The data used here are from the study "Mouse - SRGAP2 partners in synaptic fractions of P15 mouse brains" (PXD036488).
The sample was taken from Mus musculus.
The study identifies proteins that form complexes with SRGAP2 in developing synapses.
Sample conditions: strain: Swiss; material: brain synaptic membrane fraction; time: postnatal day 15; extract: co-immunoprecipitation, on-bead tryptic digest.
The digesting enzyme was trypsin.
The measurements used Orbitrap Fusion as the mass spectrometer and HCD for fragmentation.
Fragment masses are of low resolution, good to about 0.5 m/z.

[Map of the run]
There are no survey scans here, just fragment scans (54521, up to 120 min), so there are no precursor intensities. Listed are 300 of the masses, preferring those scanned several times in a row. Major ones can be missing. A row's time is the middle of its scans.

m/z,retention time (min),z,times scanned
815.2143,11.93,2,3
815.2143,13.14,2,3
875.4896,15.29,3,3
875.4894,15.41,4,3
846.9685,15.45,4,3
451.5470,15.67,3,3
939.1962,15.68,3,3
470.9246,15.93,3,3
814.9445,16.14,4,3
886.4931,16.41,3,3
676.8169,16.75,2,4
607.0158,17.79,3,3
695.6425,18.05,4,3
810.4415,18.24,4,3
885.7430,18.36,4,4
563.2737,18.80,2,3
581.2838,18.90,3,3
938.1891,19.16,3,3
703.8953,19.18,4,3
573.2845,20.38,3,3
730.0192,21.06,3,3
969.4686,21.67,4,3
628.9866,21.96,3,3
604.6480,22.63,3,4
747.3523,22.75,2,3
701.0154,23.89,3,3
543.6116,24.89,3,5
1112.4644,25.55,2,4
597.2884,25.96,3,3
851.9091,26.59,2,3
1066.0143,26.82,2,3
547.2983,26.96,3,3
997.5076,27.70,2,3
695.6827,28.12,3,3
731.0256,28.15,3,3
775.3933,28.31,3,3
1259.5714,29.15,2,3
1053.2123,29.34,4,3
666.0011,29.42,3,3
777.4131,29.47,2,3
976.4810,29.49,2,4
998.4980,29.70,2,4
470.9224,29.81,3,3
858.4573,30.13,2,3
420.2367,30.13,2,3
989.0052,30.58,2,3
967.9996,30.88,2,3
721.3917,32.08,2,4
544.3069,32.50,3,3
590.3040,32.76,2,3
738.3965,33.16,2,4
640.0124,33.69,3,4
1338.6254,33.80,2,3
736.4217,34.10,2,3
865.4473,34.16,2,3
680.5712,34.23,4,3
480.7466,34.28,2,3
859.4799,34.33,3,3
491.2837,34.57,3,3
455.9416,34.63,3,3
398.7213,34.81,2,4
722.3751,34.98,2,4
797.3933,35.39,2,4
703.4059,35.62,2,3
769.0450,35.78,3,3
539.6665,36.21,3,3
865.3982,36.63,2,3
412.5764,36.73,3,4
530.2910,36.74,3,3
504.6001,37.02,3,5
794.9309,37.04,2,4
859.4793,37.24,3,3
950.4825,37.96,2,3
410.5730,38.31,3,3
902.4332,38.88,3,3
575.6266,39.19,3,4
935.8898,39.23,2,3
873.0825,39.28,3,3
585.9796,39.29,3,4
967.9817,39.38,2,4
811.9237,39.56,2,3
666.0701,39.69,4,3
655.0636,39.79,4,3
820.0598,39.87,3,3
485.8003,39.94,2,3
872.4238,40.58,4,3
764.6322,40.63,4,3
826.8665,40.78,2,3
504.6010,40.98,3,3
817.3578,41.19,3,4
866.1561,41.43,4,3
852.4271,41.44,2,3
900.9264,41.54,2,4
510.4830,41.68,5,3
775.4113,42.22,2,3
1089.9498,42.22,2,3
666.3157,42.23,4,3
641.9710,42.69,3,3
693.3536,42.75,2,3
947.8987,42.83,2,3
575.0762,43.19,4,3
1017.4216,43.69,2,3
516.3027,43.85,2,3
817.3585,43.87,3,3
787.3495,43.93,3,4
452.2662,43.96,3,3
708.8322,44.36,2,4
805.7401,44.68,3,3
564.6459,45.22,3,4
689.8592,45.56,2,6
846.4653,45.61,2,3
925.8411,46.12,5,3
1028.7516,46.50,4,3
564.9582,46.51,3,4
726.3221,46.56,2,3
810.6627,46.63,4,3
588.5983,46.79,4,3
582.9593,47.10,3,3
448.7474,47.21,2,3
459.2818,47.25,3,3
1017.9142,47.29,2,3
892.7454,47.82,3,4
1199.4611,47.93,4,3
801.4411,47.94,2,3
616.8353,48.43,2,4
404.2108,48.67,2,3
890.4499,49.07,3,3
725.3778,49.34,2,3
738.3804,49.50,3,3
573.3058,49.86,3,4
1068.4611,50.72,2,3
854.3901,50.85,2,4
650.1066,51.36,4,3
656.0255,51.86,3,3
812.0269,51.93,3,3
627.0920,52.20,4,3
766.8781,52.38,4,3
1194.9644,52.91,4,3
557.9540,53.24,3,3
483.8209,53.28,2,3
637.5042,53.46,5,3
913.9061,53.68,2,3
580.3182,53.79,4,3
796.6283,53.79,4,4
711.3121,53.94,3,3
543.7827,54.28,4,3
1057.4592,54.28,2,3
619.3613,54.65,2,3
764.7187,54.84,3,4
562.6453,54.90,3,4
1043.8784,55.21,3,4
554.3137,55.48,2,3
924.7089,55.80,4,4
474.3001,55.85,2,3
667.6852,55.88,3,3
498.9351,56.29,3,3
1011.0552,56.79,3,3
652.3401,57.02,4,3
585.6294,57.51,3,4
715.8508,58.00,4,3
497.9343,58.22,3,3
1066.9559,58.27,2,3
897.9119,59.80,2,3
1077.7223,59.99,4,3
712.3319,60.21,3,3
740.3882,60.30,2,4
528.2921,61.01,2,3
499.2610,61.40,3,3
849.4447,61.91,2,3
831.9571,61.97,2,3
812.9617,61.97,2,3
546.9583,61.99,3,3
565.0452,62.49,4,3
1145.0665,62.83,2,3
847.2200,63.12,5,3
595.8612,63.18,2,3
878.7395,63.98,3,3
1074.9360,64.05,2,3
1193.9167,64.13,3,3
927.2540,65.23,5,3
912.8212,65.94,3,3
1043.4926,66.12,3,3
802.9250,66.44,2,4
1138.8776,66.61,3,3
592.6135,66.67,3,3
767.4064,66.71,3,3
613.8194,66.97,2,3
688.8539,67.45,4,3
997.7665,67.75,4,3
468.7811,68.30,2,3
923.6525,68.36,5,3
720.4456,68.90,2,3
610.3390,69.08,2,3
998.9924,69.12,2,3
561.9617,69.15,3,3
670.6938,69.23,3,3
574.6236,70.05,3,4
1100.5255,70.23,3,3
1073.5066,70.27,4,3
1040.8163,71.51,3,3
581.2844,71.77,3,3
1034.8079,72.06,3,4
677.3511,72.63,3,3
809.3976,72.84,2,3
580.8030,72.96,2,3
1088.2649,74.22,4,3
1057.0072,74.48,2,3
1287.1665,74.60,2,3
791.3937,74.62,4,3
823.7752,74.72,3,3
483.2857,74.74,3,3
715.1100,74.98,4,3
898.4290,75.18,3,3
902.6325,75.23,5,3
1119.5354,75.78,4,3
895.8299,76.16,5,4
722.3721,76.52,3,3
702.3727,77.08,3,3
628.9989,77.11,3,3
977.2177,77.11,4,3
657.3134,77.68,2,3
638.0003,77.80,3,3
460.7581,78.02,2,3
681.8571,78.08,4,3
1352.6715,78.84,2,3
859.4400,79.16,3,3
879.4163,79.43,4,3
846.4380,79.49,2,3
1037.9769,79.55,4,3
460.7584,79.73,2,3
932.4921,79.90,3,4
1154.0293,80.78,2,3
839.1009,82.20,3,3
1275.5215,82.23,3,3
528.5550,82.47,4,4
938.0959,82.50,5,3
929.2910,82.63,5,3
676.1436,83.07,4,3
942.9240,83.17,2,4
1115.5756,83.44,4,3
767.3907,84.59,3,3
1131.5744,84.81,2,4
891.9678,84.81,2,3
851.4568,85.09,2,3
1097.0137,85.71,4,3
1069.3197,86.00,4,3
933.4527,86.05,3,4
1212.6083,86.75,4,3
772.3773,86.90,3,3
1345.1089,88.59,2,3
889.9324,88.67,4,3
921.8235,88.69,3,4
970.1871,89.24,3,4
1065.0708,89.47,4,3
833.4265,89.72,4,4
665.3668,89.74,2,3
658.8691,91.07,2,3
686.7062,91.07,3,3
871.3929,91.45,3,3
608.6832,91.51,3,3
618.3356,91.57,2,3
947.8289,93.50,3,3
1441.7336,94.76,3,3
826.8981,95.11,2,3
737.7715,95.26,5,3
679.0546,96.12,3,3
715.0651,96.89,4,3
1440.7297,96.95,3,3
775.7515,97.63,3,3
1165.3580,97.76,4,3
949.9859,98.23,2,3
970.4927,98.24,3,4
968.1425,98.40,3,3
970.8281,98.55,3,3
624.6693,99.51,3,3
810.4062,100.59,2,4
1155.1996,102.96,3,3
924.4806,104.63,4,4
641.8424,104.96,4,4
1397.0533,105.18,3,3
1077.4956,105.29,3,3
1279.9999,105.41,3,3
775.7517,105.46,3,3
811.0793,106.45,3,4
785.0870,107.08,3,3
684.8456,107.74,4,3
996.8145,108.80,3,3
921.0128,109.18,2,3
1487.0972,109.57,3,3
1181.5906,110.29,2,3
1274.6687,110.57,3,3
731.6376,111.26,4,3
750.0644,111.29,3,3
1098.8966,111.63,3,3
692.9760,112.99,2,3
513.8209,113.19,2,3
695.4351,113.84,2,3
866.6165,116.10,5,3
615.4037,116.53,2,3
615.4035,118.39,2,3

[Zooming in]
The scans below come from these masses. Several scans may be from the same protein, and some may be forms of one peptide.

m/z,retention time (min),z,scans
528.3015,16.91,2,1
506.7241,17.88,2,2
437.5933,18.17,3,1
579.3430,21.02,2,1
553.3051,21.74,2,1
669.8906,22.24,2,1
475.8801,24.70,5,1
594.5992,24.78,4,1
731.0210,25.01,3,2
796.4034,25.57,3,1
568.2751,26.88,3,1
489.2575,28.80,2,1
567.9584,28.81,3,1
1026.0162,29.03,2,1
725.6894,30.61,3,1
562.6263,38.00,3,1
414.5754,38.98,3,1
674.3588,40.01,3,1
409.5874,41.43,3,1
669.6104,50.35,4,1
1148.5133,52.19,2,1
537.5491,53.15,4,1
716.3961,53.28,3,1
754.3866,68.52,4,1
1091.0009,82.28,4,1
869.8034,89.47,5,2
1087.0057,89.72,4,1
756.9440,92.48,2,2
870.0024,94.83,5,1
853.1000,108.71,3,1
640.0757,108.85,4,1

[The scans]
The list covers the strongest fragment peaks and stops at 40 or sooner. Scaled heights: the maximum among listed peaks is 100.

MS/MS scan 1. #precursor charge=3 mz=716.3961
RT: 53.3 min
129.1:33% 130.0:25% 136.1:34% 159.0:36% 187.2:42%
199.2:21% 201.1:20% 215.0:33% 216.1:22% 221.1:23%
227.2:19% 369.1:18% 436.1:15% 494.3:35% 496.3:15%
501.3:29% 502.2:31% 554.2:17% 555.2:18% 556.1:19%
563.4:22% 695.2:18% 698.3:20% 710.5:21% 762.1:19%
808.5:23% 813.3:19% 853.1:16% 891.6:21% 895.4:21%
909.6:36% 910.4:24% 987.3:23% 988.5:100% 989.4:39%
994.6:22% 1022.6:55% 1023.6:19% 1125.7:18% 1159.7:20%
Peak assignments: 159.0 (W immonium), 563.4 (y10++), 710.5 (precursor-H2O+++), 813.3 (y14++), 891.6 (y8), 909.6 (b8), 910.4 (b8 M+1), 987.3 (b18++), 988.5 (y9), 989.4 (y9 M+1), 1022.6 (b9), 1023.6 (b9 M+1), 1125.7 (y10), 1159.7 (b10)
Interpretation: GRIPVLSWIHPESQATVTR
Confidence in the match: highly likely
Other possibilities: -
Protein: Phosphatidylinositol-3,5-bisphosphate 3-phosphatase MTMR2 (Mtmr2, Q9Z2D1)

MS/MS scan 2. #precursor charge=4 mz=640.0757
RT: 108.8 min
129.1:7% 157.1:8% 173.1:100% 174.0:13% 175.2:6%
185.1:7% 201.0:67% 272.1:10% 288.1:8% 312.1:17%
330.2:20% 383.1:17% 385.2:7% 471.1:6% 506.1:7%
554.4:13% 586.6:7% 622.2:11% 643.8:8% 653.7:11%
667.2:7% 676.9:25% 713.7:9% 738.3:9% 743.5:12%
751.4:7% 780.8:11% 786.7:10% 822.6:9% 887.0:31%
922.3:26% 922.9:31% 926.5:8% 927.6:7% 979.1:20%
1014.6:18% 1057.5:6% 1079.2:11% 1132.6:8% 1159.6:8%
Peak assignments: 157.1 (y1-H2O), 173.1 (a2), 201.0 (b2), 288.1 (y2), 312.1 (b3-H2O), 330.2 (b3), 383.1 (b4-H2O), 554.4 (y4), 643.8 (y11++), 667.2 (y5), 676.9 (y18+++), 738.3 (y6), 743.5 (y20+++), 786.7 (y21+++), 822.6 (y14++), 887.0 (y15++), 922.9 (y16++), 926.5 (y8), 979.1 (y17++), 1014.6 (y18++), 1057.5 (y9), 1079.2 (y19++)
Interpretation: SLEAEALAEDIEKTMSTALHELR
Confidence in the match: almost certain
Other possibilities: -
Protein: SLIT-ROBO Rho GTPase-activating protein 3 (Srgap3, Q812A2)

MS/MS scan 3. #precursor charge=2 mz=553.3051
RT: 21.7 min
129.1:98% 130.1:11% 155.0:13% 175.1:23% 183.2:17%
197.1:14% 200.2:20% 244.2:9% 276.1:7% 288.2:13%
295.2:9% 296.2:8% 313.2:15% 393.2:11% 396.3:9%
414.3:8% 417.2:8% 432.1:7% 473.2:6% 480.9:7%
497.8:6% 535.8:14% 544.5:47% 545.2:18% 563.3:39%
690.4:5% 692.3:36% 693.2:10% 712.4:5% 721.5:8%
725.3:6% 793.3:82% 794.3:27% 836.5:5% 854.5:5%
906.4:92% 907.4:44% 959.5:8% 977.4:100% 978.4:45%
Peak assignments: 175.1 (y1), 183.2 (b2-NH3), 200.2 (b2), 288.2 (y2-H2O), 295.2 (b3-H2O), 313.2 (b3), 393.2 (y3), 396.3 (b4-H2O), 414.3 (b4), 544.5 (precursor-H2O++), 563.3 (y5), 692.3 (y6), 693.2 (y6 M+1), 793.3 (y7), 794.3 (y7 M+1), 906.4 (y8), 907.4 (y8 M+1), 959.5 (y9-H2O), 977.4 (y9), 978.4 (y9 M+1)
Interpretation: KALTEGLSMR
Confidence in the match: almost certain
Other possibilities: -
Protein: SLIT-ROBO Rho GTPase-activating protein 3 (Srgap3, Q812A2)

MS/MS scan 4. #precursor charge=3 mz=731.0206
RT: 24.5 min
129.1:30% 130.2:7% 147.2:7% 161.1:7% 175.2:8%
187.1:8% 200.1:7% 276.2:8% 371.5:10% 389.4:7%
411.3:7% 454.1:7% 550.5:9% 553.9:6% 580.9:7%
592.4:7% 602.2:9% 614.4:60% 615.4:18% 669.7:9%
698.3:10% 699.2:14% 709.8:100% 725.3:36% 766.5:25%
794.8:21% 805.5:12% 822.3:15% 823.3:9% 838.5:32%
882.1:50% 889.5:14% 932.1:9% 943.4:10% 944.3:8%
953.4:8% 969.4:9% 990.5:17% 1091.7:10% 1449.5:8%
Peak assignments: 129.1 (a1), 175.2 (y1), 550.5 (b10++), 614.4 (y6), 615.4 (y6 M+1), 822.3 (b8), 823.3 (b8 M+1), 889.5 (y8), 953.4 (b9), 990.5 (y9), 1091.7 (y10), 1449.5 (b13)
Interpretation: RSSSSSTEMM[Oxidation]TTFKPALSAR
Confidence in the match: about even
Other possibilities: RSSSSSTEM[Oxidation]MTTFKPALSAR (about even)
These differ only in where the modification sits.
Protein: SLIT-ROBO Rho GTPase-activating protein 3 (Srgap3, Q812A2)

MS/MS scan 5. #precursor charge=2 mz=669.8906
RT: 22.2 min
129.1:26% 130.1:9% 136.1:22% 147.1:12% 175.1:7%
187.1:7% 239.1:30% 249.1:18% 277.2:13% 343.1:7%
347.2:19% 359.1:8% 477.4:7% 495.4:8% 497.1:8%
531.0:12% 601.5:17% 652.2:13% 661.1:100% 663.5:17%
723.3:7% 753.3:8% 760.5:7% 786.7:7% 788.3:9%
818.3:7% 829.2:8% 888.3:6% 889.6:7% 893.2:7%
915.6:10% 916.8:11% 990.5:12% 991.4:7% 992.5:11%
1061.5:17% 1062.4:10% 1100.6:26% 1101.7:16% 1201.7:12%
Peak assignments: 129.1 (y1-H2O), 147.1 (y1), 239.1 (b2), 347.2 (y3), 601.5 (y12++), 652.2 (b6), 661.1 (precursor-H2O++), 723.3 (b7), 786.7 (y8), 915.6 (y9), 992.5 (b10), 1061.5 (b11-H2O), 1062.4 (b11-H2O M+1), 1100.6 (y11), 1101.7 (y11 M+1), 1201.7 (y12)
Interpretation: HTGKEVAGLVSLK
Confidence in the match: almost certain
Other possibilities: -
Protein: Large ribosomal subunit protein uL11m (Mrpl11, Q9CQF0)

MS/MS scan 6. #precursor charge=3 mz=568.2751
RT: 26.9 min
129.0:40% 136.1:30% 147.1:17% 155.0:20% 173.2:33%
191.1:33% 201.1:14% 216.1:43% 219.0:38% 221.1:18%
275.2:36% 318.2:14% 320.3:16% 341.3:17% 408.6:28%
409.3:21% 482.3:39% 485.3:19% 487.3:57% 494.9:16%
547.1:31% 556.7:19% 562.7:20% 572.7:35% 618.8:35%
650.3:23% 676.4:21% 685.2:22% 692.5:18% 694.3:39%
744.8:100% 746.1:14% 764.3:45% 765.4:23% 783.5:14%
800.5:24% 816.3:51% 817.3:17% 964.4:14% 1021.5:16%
Peak assignments: 129.0 (y1-H2O), 136.1 (Y immonium), 147.1 (y1), 191.1 (a2), 201.1 (b2-H2O), 219.0 (b2), 275.2 (y2), 341.3 (y9+++), 487.3 (y4), 547.1 (y10++), 618.8 (y12++), 650.3 (y5), 692.5 (y13++), 764.3 (y6), 765.4 (y6 M+1), 964.4 (y8), 1021.5 (y9)
Interpretation: M[Oxidation]ATFGSAGSINYPDKK
Confidence in the match: almost certain
Other possibilities: -
Protein: SLIT-ROBO Rho GTPase-activating protein 3 (Srgap3, Q812A2)

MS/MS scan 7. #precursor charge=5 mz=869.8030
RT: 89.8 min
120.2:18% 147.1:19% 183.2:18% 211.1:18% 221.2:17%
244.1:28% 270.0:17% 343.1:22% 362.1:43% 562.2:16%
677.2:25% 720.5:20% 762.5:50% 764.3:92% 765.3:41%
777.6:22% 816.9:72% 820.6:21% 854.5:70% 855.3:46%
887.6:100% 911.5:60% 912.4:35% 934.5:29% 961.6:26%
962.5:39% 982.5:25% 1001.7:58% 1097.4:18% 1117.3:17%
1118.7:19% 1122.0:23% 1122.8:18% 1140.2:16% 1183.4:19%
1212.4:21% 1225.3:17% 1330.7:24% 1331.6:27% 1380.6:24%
Peak assignments: 120.2 (F immonium), 147.1 (y1), 270.0 (b3-H2O), 362.1 (y3), 562.2 (y5), 677.2 (y6), 762.5 (b20+++), 764.3 (y7), 765.3 (y7 M+1), 816.9 (b21+++), 820.6 (b14++), 854.5 (b22+++), 887.6 (b23+++), 911.5 (y8), 912.4 (y8 M+1), 982.5 (y9), 1001.7 (b26+++), 1097.4 (y10), 1117.3 (b9), 1122.0 (b29+++), 1212.4 (y11), 1330.7 (b23++), 1380.6 (b24++)
Interpretation: ASEDWWEGRHNGVDGLIPHQYIVVQDMDDAFSDSLSQK
Confidence in the match: highly likely
Other possibilities: -
Protein: SLIT-ROBO Rho GTPase-activating protein 3 (Srgap3, Q812A2)

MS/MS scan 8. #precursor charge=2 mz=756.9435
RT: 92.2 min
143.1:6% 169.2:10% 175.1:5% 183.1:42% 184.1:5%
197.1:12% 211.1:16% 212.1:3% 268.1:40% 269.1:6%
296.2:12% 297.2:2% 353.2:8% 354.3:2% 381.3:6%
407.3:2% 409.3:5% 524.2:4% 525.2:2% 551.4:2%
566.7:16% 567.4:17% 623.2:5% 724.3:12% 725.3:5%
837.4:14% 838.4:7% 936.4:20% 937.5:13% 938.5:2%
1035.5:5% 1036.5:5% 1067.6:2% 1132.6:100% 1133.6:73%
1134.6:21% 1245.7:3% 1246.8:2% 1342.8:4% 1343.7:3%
Peak assignments: 143.1 (a2), 175.1 (y1), 268.1 (b3), 623.2 (y11++), 936.4 (b9), 937.5 (b9 M+1), 1035.5 (b10), 1245.7 (y11), 1246.8 (y11 M+1), 1342.8 (y12), 1343.7 (y12 M+1)
Interpretation: GLPRRLAATVATMR
Confidence in the match: highly likely
Other possibilities: -
Protein: Conserved oligomeric Golgi complex subunit 7 (Cog7, Q3UM29)

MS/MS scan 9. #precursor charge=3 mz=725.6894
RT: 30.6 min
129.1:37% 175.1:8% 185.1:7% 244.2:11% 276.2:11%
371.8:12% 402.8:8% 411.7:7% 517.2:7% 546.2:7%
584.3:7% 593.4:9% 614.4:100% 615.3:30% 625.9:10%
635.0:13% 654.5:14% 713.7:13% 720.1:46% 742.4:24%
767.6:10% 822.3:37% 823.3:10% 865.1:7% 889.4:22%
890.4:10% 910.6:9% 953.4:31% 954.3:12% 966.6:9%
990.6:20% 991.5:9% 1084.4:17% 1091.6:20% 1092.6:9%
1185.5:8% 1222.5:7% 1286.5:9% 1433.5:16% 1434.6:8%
Peak assignments: 129.1 (a1), 175.1 (y1), 244.2 (b2), 371.8 (y7++), 411.7 (b8++), 517.2 (y5), 546.2 (y10++), 584.3 (b11-H2O++), 593.4 (b11++), 614.4 (y6), 615.3 (y6 M+1), 635.0 (b12-H2O++), 720.1 (precursor-H2O+++), 742.4 (y7), 822.3 (b8), 823.3 (b8 M+1), 889.4 (y8), 890.4 (y8 M+1), 953.4 (b9), 954.3 (b9 M+1), 966.6 (y18++), 990.6 (y9), 991.5 (y9 M+1), 1084.4 (b10), 1091.6 (y10), 1092.6 (y10 M+1), 1185.5 (b11), 1222.5 (y11), 1286.5 (b12), 1433.5 (b13), 1434.6 (b13 M+1)
Interpretation: RSSSSSTEMMTTFKPALSAR
Confidence in the match: almost certain
Other possibilities: -
Protein: SLIT-ROBO Rho GTPase-activating protein 3 (Srgap3, Q812A2)

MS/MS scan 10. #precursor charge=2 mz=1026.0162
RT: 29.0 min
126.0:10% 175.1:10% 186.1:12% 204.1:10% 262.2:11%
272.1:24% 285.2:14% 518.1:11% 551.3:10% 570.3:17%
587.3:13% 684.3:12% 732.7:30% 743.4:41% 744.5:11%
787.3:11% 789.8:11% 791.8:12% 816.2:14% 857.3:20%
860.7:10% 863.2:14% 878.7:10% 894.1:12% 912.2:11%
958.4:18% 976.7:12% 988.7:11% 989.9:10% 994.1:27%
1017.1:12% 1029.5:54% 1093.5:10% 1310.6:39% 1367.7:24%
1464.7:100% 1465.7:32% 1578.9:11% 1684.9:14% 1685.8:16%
Peak assignments: 175.1 (y1), 262.2 (y2), 285.2 (b3), 518.1 (y5), 570.3 (b6-NH3), 587.3 (b6), 684.3 (b7), 732.7 (y15++), 743.4 (y7), 744.5 (y7 M+1), 789.8 (y16++), 857.3 (y8), 958.4 (y9), 1017.1 (precursor-H2O++), 1029.5 (y10), 1093.5 (b12), 1310.6 (y13), 1367.7 (y14), 1464.7 (y15), 1465.7 (y15 M+1), 1578.9 (y16)
Interpretation: IGNSTNPGPALATNPQNAASR
Confidence in the match: almost certain
Other possibilities: -
Protein: Voltage-dependent P/Q-type calcium channel subunit alpha-1A (Cacna1a, P97445)

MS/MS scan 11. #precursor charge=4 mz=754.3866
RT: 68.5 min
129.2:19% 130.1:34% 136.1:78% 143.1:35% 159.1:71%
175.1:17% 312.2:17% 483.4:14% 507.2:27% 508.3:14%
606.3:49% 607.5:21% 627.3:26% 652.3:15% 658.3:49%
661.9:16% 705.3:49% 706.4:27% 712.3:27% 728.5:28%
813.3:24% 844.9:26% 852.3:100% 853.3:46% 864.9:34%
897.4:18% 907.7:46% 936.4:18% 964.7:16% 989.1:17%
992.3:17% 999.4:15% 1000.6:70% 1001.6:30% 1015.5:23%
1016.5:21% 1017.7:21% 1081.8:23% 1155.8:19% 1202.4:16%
Peak assignments: 129.2 (y1-H2O), 130.1 (y1-NH3), 136.1 (Y immonium), 159.1 (W immonium), 507.2 (y5), 606.3 (y6), 607.5 (y6 M+1), 658.3 (y11++), 705.3 (y7), 706.4 (y7 M+1), 728.5 (b12++), 852.3 (y8), 853.3 (y8 M+1), 907.7 (b15++), 1000.6 (b16++), 1015.5 (y9), 1155.8 (b18++)
Interpretation: IRKPNDIETFKIEDNWYFVVADSSK
Confidence in the match: highly likely
Other possibilities: -
Protein: Leucine-rich glioma-inactivated protein 1 (Lgi1, Q9JIA1)

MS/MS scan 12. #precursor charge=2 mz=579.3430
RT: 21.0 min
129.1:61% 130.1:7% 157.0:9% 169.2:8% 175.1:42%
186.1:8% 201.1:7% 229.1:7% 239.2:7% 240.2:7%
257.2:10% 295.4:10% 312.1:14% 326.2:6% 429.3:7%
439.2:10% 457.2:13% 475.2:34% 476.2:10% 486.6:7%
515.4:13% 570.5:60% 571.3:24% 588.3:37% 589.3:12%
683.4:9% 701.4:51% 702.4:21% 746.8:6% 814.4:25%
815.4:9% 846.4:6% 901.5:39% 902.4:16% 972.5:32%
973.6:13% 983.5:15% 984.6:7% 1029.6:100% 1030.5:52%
Peak assignments: 157.0 (y1-H2O), 169.2 (b2-NH3), 175.1 (y1), 186.1 (b2), 229.1 (a3), 239.2 (b3-H2O), 240.2 (b3-NH3), 257.2 (b3), 312.1 (y2), 326.2 (b4-H2O), 429.3 (a5), 439.2 (b5-H2O), 457.2 (b5), 475.2 (y3), 476.2 (y3 M+1), 486.6 (y8++), 515.4 (y9++), 570.5 (precursor-H2O++), 588.3 (y4), 589.3 (y4 M+1), 683.4 (b7), 701.4 (y5), 702.4 (y5 M+1), 814.4 (y6), 815.4 (y6 M+1), 846.4 (b8), 901.5 (y7), 902.4 (y7 M+1), 972.5 (y8), 973.6 (y8 M+1), 983.5 (b9), 984.6 (b9 M+1), 1029.6 (y9), 1030.5 (y9 M+1)
Interpretation: KGASLLLYHR
Confidence in the match: almost certain
Other possibilities: -
Protein: SLIT-ROBO Rho GTPase-activating protein 3 (Srgap3, Q812A2) (or a close relative)

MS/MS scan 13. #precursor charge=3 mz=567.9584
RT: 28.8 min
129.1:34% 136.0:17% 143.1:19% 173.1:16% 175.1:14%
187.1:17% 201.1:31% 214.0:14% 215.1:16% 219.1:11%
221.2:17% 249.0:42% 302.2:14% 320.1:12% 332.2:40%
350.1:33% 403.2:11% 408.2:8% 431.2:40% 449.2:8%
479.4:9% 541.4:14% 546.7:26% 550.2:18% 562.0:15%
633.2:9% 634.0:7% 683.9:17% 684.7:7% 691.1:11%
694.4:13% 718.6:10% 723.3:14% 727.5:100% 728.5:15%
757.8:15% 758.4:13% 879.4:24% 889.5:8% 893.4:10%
Peak assignments: 175.1 (y1), 221.2 (a2), 249.0 (b2), 408.2 (y6++), 541.4 (y8++), 562.0 (precursor-H2O+++), 633.2 (y10++), 683.9 (y11++), 727.5 (y12++), 758.4 (b7)
Interpretation: TM[Oxidation]STALHELRELER
Confidence in the match: almost certain
Other possibilities: -
Protein: SLIT-ROBO Rho GTPase-activating protein 3 (Srgap3, Q812A2)

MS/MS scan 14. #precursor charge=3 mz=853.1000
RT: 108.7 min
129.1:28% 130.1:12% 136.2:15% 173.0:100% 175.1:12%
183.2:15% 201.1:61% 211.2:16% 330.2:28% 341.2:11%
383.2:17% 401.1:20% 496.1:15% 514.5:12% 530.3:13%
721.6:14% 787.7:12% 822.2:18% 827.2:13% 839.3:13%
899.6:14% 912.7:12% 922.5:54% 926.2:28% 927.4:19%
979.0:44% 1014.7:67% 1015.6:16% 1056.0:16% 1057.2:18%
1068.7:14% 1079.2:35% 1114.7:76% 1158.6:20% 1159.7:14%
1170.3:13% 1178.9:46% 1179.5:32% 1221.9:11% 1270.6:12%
Same neutral mass as scan 2, at another charge and at about the same time. The peaks in common include scan 2's b2, b3, y8, y16++, y17++, y18++ and y19++.
Peak assignments: 173.0 (a2), 175.1 (y1), 183.2 (b2-H2O), 201.1 (b2), 330.2 (b3), 383.2 (b4-H2O), 401.1 (b4), 530.3 (b5), 839.3 (y7), 922.5 (y16++), 926.2 (y8), 979.0 (y17++), 1014.7 (y18++), 1079.2 (y19++), 1114.7 (y20++), 1158.6 (y10), 1159.7 (y10 M+1), 1178.9 (y21++)
Interpretation: SLEAEALAEDIEKTMSTALHELR
Confidence in the match: almost certain
Other possibilities: -
Protein: SLIT-ROBO Rho GTPase-activating protein 3 (Srgap3, Q812A2)

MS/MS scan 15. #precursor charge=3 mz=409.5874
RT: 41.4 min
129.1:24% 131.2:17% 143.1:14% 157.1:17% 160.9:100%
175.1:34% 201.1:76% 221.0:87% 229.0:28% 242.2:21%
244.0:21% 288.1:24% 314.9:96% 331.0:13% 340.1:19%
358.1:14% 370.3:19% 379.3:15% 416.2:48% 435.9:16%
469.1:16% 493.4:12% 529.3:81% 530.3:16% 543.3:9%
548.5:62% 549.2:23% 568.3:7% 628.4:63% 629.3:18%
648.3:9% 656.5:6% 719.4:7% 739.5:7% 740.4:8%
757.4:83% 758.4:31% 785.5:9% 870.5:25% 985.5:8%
Peak assignments: 157.1 (y1-H2O), 175.1 (y1), 242.2 (b2), 288.1 (y2), 314.9 (y5++), 340.1 (b3-NH3), 370.3 (y6-H2O++), 379.3 (y6++), 416.2 (y3), 435.9 (y7++), 493.4 (y8++), 529.3 (y4), 530.3 (y4 M+1), 628.4 (y5), 629.3 (y5 M+1), 739.5 (y6-H2O), 740.4 (y6-NH3), 757.4 (y6), 758.4 (y6 M+1), 870.5 (y7), 985.5 (y8)
Interpretation: IQDIEVLKIR
Confidence in the match: almost certain
Other possibilities: -
Protein: Leucine-rich glioma-inactivated protein 1 (Lgi1, Q9JIA1)

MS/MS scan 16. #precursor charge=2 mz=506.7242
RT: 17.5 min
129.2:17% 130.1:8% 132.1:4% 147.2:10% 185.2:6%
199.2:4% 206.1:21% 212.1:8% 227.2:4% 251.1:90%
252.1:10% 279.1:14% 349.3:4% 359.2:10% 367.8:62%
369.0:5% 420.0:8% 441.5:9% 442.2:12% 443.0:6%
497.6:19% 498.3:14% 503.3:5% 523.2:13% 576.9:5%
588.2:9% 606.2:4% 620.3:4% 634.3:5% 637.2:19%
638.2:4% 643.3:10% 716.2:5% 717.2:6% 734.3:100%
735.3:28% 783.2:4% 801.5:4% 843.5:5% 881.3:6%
Peak assignments: 147.2 (y1), 251.1 (a2), 279.1 (b2), 349.3 (y3), 367.8 (y7++), 441.5 (y8++), 497.6 (precursor-H2O++), 523.2 (y5), 620.3 (y6-NH3), 637.2 (y6), 638.2 (y6 M+1), 716.2 (y7-H2O), 717.2 (y7-NH3), 734.3 (y7), 735.3 (y7 M+1), 881.3 (y8)
Interpretation: MFPNSSSDK
Confidence in the match: almost certain
Other possibilities: -
Protein: SLIT-ROBO Rho GTPase-activating protein 3 (Srgap3, Q812A2)

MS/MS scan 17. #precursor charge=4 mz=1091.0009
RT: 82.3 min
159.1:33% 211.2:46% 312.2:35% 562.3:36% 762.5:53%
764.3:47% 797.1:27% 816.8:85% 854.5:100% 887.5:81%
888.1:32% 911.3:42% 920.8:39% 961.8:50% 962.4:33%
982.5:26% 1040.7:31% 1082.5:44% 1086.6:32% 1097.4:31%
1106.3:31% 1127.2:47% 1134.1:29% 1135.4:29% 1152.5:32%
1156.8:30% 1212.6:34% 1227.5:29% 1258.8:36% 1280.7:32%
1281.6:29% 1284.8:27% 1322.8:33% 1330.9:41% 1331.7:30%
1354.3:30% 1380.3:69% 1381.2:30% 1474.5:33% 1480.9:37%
Against scan 7, this peptide measures about 16.00 Da heavier. Shared peaks include scan 7's b23+++, b24++, y5, y7, y8, y9, y10 and y11. Moved by the same mass, divided by the ion's charge: scan 7's b29+++ to 1127.2.
Peak assignments: 562.3 (y5), 762.5 (b20+++), 764.3 (y7), 816.8 (b21+++), 854.5 (b22+++), 887.5 (b23+++), 911.3 (y8), 920.8 (b24+++), 961.8 (b17++), 982.5 (y9), 1082.5 (y29+++), 1086.6 (precursor-H2O++++), 1097.4 (y10), 1127.2 (b29+++), 1134.1 (b20-H2O++), 1212.6 (y11), 1330.9 (b23++), 1380.3 (b24++), 1474.5 (y13)
Interpretation: ASEDWWEGRHNGVDGLIPHQYIVVQDM[Oxidation]DDAFSDSLSQK
Confidence in the match: highly likely
Other possibilities: -
Protein: SLIT-ROBO Rho GTPase-activating protein 3 (Srgap3, Q812A2)

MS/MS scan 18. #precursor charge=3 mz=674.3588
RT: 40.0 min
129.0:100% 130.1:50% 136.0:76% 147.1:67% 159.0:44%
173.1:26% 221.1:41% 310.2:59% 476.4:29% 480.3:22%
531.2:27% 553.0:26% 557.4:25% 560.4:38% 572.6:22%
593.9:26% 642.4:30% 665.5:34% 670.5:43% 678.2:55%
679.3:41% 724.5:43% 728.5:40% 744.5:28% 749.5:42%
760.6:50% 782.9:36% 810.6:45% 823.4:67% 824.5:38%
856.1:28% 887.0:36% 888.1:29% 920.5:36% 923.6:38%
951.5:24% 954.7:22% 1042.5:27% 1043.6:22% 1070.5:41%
Peak assignments: 129.0 (a1 or y1-H2O), 136.0 (Y immonium), 147.1 (y1), 310.2 (y2), 476.4 (y8++), 531.2 (b4), 749.5 (b6), 823.4 (y7), 824.5 (y7 M+1), 923.6 (b8), 951.5 (y8), 1042.5 (a9), 1070.5 (b9)
Interpretation: RNFLFASSFKGNTQIYK
Confidence in the match: almost certain
Other possibilities: -
Protein: Leucine-rich glioma-inactivated protein 1 (Lgi1, Q9JIA1)

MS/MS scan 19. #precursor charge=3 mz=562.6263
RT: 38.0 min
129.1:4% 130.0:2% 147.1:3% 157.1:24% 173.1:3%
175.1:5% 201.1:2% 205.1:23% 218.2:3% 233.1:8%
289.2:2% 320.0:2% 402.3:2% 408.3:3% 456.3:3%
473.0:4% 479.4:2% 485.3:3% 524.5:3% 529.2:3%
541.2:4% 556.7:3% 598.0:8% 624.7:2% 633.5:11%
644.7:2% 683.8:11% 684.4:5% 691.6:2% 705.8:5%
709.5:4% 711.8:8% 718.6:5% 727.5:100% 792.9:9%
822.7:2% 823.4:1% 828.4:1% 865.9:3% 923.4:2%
Compared with scan 13, this peptide measures about 16.00 Da lighter. Recurring here: scan 13's y1, y6++, y8++, y10++, y11++ and y12++. Moved by the same mass: scan 13's b2 to 233.1.
Peak assignments: 157.1 (y1-H2O), 175.1 (y1), 205.1 (a2), 233.1 (b2), 320.0 (b3), 408.3 (y6++), 473.0 (y7++), 541.2 (y8++), 556.7 (precursor-H2O+++), 598.0 (y9++), 633.5 (y10++), 683.8 (y11++), 718.6 (y12-H2O++), 727.5 (y12++), 792.9 (y13++)
Interpretation: TMSTALHELRELER
Confidence in the match: almost certain
Other possibilities: -
Protein: SLIT-ROBO Rho GTPase-activating protein 3 (Srgap3, Q812A2)

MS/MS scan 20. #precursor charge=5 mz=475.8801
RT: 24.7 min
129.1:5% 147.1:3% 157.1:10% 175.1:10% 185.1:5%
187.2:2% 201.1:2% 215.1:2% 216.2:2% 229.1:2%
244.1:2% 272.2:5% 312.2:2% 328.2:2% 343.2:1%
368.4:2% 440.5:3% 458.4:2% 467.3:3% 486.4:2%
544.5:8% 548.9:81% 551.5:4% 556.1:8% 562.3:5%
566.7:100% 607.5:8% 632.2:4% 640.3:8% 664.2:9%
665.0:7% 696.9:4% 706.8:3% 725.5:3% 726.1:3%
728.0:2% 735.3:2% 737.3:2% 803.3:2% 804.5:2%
Peak assignments: 175.1 (y1), 185.1 (b2), 312.2 (y2), 544.5 (y9++), 556.1 (y14+++), 566.7 (b11++), 735.3 (y6)
Interpretation: LAGAQLRPPPMRPVRPVVQHR
Confidence in the match: highly likely
Other possibilities: -
Protein: SLIT-ROBO Rho GTPase-activating protein 3 (Srgap3, Q812A2)

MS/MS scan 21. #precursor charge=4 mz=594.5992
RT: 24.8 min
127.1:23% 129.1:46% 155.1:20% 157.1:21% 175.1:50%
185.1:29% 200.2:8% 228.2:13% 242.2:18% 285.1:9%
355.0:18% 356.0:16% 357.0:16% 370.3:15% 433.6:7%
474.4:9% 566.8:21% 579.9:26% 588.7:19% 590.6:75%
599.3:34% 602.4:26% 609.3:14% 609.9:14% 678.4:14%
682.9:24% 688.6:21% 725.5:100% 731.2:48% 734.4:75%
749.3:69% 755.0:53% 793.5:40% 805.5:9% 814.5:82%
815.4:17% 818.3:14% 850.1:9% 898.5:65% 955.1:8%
The same neutral mass as scan 20, in a different charge state and at about the same time. Recurring here: scan 20's b2, b11++ and y1.
Peak assignments: 175.1 (y1), 185.1 (b2), 242.2 (b3), 285.1 (a4), 566.8 (b11++), 731.2 (y19+++), 755.0 (y20+++)
Interpretation: LAGAQLRPPPMRPVRPVVQHR
Confidence in the match: highly likely
Other possibilities: -
Protein: SLIT-ROBO Rho GTPase-activating protein 3 (Srgap3, Q812A2)

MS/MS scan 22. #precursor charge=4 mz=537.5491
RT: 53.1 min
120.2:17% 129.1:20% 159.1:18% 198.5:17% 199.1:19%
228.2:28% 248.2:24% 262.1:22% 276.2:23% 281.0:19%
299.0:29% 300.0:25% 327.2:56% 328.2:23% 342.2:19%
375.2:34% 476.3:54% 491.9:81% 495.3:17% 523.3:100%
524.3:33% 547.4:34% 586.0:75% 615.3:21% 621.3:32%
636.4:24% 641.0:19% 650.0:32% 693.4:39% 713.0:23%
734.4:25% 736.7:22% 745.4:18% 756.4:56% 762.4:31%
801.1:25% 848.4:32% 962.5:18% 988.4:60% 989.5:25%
Peak assignments: 159.1 (W immonium), 262.1 (b5++), 276.2 (y2), 327.2 (b3), 375.2 (y3), 476.3 (y4), 491.9 (b13+++), 523.3 (b5), 524.3 (b5 M+1), 547.4 (y5), 636.4 (b6), 693.4 (b12++), 713.0 (y12++), 736.7 (b13++), 745.4 (y7-NH3), 756.4 (y13++), 762.4 (y7), 801.1 (b14++), 988.4 (y9), 989.5 (y9 M+1)
Interpretation: GRIPVLSWIHPESQATVTR
Confidence in the match: almost certain
Other possibilities: -
Protein: Phosphatidylinositol-3,5-bisphosphate 3-phosphatase MTMR2 (Mtmr2, Q9Z2D1)

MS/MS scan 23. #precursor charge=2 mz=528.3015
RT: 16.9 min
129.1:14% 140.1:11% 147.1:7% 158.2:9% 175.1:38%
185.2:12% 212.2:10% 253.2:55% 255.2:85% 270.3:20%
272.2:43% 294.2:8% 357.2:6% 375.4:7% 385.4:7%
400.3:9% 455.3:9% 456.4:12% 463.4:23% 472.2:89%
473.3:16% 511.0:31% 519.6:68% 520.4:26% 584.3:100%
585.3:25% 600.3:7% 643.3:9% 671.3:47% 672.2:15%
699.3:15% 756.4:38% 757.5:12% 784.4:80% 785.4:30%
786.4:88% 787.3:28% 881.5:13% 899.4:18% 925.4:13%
Peak assignments: 175.1 (y1), 270.3 (b2), 272.2 (y2), 357.2 (b3), 456.4 (y4), 472.2 (b4), 473.3 (b4 M+1), 519.6 (precursor-H2O++), 584.3 (y6), 585.3 (y6 M+1), 600.3 (b6), 671.3 (b7), 672.2 (b7 M+1), 699.3 (y7), 784.4 (b8), 785.4 (b8 M+1), 786.4 (y8), 787.3 (y8 M+1), 881.5 (b9), 925.4 (y9-NH3)
Interpretation: LRSDGAAIPR
Confidence in the match: almost certain
Other possibilities: -
Protein: SLIT-ROBO Rho GTPase-activating protein 3 (Srgap3, Q812A2)

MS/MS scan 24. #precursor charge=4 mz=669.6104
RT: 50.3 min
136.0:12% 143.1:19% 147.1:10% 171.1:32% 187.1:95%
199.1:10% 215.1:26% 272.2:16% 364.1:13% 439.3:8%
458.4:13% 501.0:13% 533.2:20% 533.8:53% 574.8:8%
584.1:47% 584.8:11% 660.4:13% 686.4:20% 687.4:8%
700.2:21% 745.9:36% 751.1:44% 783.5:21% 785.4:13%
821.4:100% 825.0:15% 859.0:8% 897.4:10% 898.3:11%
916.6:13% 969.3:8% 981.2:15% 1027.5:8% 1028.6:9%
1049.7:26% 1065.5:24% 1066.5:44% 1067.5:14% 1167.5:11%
Peak assignments: 136.0 (Y immonium), 147.1 (y1), 187.1 (a2), 215.1 (b2), 439.3 (y3), 458.4 (b8++), 501.0 (y13+++), 700.2 (y18+++), 745.9 (y19+++), 751.1 (y13++), 783.5 (y20+++), 821.4 (y7), 859.0 (y22+++), 897.4 (b8-H2O), 916.6 (y16++ or y8-H2O), 981.2 (y17++), 1028.6 (b9), 1049.7 (y18++)
Interpretation: TIIIHHEAIFPSPRELEGPVYEK
Confidence in the match: almost certain
Other possibilities: -
Protein: SLIT-ROBO Rho GTPase-activating protein 3 (Srgap3, Q812A2)

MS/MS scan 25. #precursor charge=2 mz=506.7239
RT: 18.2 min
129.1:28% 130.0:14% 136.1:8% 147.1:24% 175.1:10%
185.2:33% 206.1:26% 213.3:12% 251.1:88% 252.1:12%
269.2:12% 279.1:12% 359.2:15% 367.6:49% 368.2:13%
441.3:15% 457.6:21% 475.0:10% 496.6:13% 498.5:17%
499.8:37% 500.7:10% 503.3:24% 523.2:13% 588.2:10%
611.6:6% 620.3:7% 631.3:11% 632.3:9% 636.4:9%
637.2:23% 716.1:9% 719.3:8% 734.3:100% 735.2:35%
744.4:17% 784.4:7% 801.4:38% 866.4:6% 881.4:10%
Same precursor as scan 16. The peaks in common include that scan's b2, y1, y5, y6, y7, y7++, y8 and y8++.
Peak assignments: 129.1 (y1-H2O), 147.1 (y1), 251.1 (a2), 279.1 (b2), 367.6 (y7++), 441.3 (y8++), 523.2 (y5), 620.3 (y6-NH3), 637.2 (y6), 734.3 (y7), 735.2 (y7 M+1), 866.4 (b8), 881.4 (y8)
Interpretation: MFPNSSSDK
Confidence in the match: almost certain
Other possibilities: -
Protein: SLIT-ROBO Rho GTPase-activating protein 3 (Srgap3, Q812A2)

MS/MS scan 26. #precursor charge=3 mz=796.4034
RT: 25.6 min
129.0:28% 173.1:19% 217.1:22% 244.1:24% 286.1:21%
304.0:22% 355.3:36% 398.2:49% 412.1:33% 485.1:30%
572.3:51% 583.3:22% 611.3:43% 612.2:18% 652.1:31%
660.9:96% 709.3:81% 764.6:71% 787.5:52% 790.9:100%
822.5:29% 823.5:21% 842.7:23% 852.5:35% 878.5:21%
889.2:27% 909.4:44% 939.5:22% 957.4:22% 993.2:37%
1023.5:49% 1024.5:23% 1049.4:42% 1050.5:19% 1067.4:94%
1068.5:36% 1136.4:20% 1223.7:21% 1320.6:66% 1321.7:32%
Peak assignments: 129.0 (y1-H2O), 217.1 (b2), 244.1 (y2), 286.1 (b3-H2O), 304.0 (b3), 355.3 (y7++), 398.2 (y4), 485.1 (y5), 572.3 (y6), 611.3 (b6), 660.9 (y13++), 709.3 (y7), 822.5 (y8), 852.5 (b8), 889.2 (y17++), 909.4 (y9), 939.5 (b9), 957.4 (y18++), 993.2 (y19++), 1023.5 (y10), 1024.5 (y10 M+1), 1049.4 (b10-H2O), 1050.5 (b10-H2O M+1), 1067.4 (b10), 1068.5 (b10 M+1), 1136.4 (y11), 1223.7 (y12), 1320.6 (y13), 1321.7 (y13 M+1)
Interpretation: SESVAHLQSQPSLNSIHSSPGPK
Confidence in the match: almost certain
Other possibilities: -
Protein: Kalirin (Kalrn, A2CG49)

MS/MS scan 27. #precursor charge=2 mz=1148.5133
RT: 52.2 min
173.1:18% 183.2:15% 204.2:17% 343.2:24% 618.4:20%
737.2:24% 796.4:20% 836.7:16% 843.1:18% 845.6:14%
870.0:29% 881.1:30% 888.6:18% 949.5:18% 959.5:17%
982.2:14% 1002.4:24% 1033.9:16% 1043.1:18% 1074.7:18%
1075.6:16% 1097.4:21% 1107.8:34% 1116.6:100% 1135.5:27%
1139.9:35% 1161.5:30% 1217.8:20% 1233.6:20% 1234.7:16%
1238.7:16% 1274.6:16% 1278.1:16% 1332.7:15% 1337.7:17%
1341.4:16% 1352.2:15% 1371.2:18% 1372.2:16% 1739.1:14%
Peak assignments: 343.2 (b3), 796.4 (y8), 870.0 (y16++), 959.5 (y9), 1033.9 (y19++), 1074.7 (y10), 1135.5 (b10), 1139.9 (precursor-H2O++), 1161.5 (y11), 1274.6 (y12), 1337.7 (b12)
Interpretation: NDLQSPTEHISDYGFGGVM[Oxidation]GR
Confidence in the match: highly likely
Other possibilities: -
Protein: SLIT-ROBO Rho GTPase-activating protein 3 (Srgap3, Q812A2)

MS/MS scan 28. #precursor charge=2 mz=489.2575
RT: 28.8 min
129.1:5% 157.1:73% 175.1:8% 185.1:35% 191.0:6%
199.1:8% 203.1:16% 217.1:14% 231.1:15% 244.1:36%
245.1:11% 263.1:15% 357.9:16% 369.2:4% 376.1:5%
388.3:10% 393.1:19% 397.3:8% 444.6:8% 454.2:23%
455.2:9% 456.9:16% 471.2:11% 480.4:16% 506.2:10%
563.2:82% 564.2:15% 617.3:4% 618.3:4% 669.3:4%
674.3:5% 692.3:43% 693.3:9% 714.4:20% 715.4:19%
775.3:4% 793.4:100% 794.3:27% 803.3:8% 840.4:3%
Relative to scan 3, this peptide measures about 128.10 Da lighter. Shared peaks include scan 3's y1, y3, y5, y6 and y7. Shifted by that mass: that scan's b3 to 185.1 (b2 here).
Peak assignments: 157.1 (a2), 175.1 (y1), 185.1 (b2), 376.1 (y3-NH3), 388.3 (y7-H2O++), 393.1 (y3), 454.2 (b5-H2O), 455.2 (b5-H2O M+1), 480.4 (precursor-H2O++), 506.2 (y4), 563.2 (y5), 564.2 (y5 M+1), 674.3 (y6-H2O), 692.3 (y6), 693.3 (y6 M+1), 775.3 (y7-H2O), 793.4 (y7), 794.3 (y7 M+1), 803.3 (b8)
Interpretation: ALTEGLSMR
Confidence in the match: almost certain
Other possibilities: -
Protein: SLIT-ROBO Rho GTPase-activating protein 3 (Srgap3, Q812A2)

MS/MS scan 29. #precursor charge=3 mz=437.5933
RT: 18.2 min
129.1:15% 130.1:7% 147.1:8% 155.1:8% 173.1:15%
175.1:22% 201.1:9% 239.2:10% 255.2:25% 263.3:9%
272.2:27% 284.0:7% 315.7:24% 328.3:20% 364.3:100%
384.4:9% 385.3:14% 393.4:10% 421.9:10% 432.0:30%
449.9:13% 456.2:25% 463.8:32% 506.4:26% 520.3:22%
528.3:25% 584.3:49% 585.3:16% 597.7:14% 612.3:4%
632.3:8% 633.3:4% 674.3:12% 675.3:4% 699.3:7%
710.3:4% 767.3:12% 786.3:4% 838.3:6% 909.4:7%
Relative to scan 23, the neutral mass is about 255.17 Da heavier. Recurring here: scan 23's y1, y2, y4, y6, y7 and y8. Moved by the same mass: that scan's b3 to 612.3 (b5 here).
Peak assignments: 129.1 (b2++), 175.1 (y1), 239.2 (b2-NH3), 255.2 (y2-NH3), 263.3 (b4++), 272.2 (y2), 364.3 (b6++), 385.3 (y3), 432.0 (precursor-H2O+++), 456.2 (y4), 463.8 (b9++), 520.3 (b10++), 528.3 (y10++), 584.3 (y6), 585.3 (y6 M+1), 612.3 (b5), 699.3 (y7), 710.3 (b6-NH3), 786.3 (y8)
Interpretation: VRLRSDGAAIPR
Confidence in the match: almost certain
Other possibilities: -
Protein: SLIT-ROBO Rho GTPase-activating protein 3 (Srgap3, Q812A2)

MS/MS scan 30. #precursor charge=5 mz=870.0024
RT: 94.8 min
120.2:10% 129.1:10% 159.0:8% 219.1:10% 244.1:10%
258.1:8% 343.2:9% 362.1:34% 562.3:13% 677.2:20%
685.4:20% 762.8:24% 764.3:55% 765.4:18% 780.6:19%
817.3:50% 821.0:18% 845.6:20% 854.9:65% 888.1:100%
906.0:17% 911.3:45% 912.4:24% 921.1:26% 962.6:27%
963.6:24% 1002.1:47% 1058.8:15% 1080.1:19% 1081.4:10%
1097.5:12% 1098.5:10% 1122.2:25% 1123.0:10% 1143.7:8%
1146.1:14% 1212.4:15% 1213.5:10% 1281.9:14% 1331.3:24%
Against scan 7, the neutral mass is about 1.00 Da heavier. Recurring here: that scan's b29+++, y3, y5, y6, y7, y8, y10 and y11.
Peak assignments: 159.0 (W immonium), 258.1 (y2-NH3), 362.1 (y3), 562.3 (y5), 677.2 (y6), 685.4 (b11++), 762.8 (b20+++), 764.3 (y7), 765.4 (y7 M+1), 817.3 (b21+++), 821.0 (b14++), 854.9 (b22+++), 888.1 (b23+++), 906.0 (b16++), 911.3 (y8), 912.4 (y8 M+1), 921.1 (b24+++), 962.6 (b17++), 1002.1 (b26+++), 1097.5 (y10), 1098.5 (y10 M+1), 1122.2 (b29+++), 1143.7 (b20++), 1146.1 (b30+++), 1212.4 (y11), 1213.5 (y11 M+1), 1281.9 (b22++), 1331.3 (b23++)
Interpretation: ASEDWWEGRHN[Deamidated]GVDGLIPHQYIVVQDMDDAFSDSLSQK
Confidence in the match: highly likely
Other possibilities: -
Protein: SLIT-ROBO Rho GTPase-activating protein 3 (Srgap3, Q812A2)

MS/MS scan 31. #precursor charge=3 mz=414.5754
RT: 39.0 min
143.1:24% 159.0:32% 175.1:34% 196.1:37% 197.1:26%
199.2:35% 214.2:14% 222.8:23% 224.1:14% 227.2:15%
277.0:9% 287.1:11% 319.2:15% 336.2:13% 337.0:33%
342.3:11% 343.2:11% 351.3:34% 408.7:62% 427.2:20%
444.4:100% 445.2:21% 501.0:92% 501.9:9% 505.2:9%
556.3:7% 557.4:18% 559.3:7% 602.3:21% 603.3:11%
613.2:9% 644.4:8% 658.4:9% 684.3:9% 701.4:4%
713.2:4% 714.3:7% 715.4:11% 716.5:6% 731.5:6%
Peak assignments: 159.0 (W immonium), 175.1 (y1), 214.2 (a2), 222.8 (y3++), 224.1 (b2-H2O), 287.1 (y4++), 351.3 (y5++), 408.7 (precursor-H2O+++), 427.2 (y3-NH3), 444.4 (y3 or y6++), 501.0 (y7++), 556.3 (y4-NH3), 557.4 (y8++), 701.4 (y5)
Interpretation: QLLWQELRR
Confidence in the match: almost certain
Other possibilities: -
Protein: Proline dehydrogenase 1, mitochondrial (Prodh, Q9WU79)

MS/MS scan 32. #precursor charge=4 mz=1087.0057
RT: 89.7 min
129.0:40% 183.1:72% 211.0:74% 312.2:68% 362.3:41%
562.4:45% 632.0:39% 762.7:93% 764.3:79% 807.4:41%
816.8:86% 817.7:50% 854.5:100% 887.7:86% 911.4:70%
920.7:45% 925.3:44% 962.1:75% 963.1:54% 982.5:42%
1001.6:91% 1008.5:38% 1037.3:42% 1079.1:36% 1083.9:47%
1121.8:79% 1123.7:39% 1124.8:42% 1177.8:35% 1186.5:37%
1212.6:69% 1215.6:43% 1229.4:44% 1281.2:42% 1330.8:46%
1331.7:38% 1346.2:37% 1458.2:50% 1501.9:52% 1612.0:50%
Same neutral mass as scan 7, at another charge and at about the same time. Recurring here: scan 7's b23+++, b29+++, y3, y5, y7, y8, y9 and y11.
Peak assignments: 129.0 (y1-H2O), 362.3 (y3), 562.4 (y5), 762.7 (b20+++ or b13++), 764.3 (y7), 816.8 (b21+++), 854.5 (b22+++), 887.7 (b23+++), 911.4 (y8), 920.7 (b24+++), 962.1 (b17++), 982.5 (y9), 1079.1 (b19++), 1121.8 (b29+++), 1212.6 (y11), 1281.2 (b22++), 1330.8 (b23++), 1501.9 (b26++)
Interpretation: ASEDWWEGRHNGVDGLIPHQYIVVQDMDDAFSDSLSQK
Confidence in the match: highly likely
Other possibilities: -
Protein: SLIT-ROBO Rho GTPase-activating protein 3 (Srgap3, Q812A2)

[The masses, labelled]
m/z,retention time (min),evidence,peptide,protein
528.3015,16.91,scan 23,LRSDGAAIPR,Srgap3
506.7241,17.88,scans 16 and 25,MFPNSSSDK,Srgap3
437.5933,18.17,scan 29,VRLRSDGAAIPR,Srgap3
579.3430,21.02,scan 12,KGASLLLYHR,Srgap3 (or a close relative)
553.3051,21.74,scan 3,KALTEGLSMR,Srgap3
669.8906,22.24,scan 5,HTGKEVAGLVSLK,Mrpl11
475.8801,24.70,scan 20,LAGAQLRPPPMRPVRPVVQHR,Srgap3
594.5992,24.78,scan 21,LAGAQLRPPPMRPVRPVVQHR,Srgap3
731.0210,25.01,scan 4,RSSSSSTEMM[Oxidation]TTFKPALSAR (site uncertain),Srgap3
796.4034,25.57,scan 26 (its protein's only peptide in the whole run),SESVAHLQSQPSLNSIHSSPGPK,Kalrn (rests on one peptide)
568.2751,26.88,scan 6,M[Oxidation]ATFGSAGSINYPDKK,Srgap3
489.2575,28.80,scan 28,ALTEGLSMR,Srgap3
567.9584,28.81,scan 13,TM[Oxidation]STALHELRELER,Srgap3
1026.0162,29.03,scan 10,IGNSTNPGPALATNPQNAASR,Cacna1a
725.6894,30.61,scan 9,RSSSSSTEMMTTFKPALSAR,Srgap3
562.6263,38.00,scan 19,TMSTALHELRELER,Srgap3
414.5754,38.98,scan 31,QLLWQELRR,Prodh
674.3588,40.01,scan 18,RNFLFASSFKGNTQIYK,Lgi1
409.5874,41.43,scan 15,IQDIEVLKIR,Lgi1
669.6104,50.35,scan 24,TIIIHHEAIFPSPRELEGPVYEK,Srgap3
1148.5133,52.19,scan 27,NDLQSPTEHISDYGFGGVM[Oxidation]GR,Srgap3
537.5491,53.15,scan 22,GRIPVLSWIHPESQATVTR,Mtmr2
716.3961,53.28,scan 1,GRIPVLSWIHPESQATVTR,Mtmr2
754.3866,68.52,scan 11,IRKPNDIETFKIEDNWYFVVADSSK,Lgi1
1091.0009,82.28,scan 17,ASEDWWEGRHNGVDGLIPHQYIVVQDM[Oxidation]DDAFSDSLSQK,Srgap3
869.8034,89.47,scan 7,ASEDWWEGRHNGVDGLIPHQYIVVQDMDDAFSDSLSQK,Srgap3
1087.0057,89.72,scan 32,ASEDWWEGRHNGVDGLIPHQYIVVQDMDDAFSDSLSQK,Srgap3
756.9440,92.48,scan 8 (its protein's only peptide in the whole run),GLPRRLAATVATMR,Cog7 (rests on one peptide)
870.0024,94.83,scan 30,ASEDWWEGRHN[Deamidated]GVDGLIPHQYIVVQDMDDAFSDSLSQK,Srgap3
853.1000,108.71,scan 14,SLEAEALAEDIEKTMSTALHELR,Srgap3
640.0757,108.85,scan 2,SLEAEALAEDIEKTMSTALHELR,Srgap3

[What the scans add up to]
- Scans 2, 3, 4, 6, 7, 9, 12, 13, 14, 16, 17, 19, 20, 21, 23, 24, 25, 27, 28, 29, 30 and 32: 14 peptides of SLIT-ROBO Rho GTPase-activating protein 3 (Srgap3, Q812A2). These scans cover residues 685-707, 767-814, 833-865, 914-938, 954-980, 1027-1067 and 1087-1095 of its 1099 residues. 1 of the peptides could also come from a close relative.
- Scans 11, 15 and 18: 3 peptides of Leucine-rich glioma-inactivated protein 1 (Lgi1, Q9JIA1). These scans cover residues 321-353 and 533-549 of its 557 residues.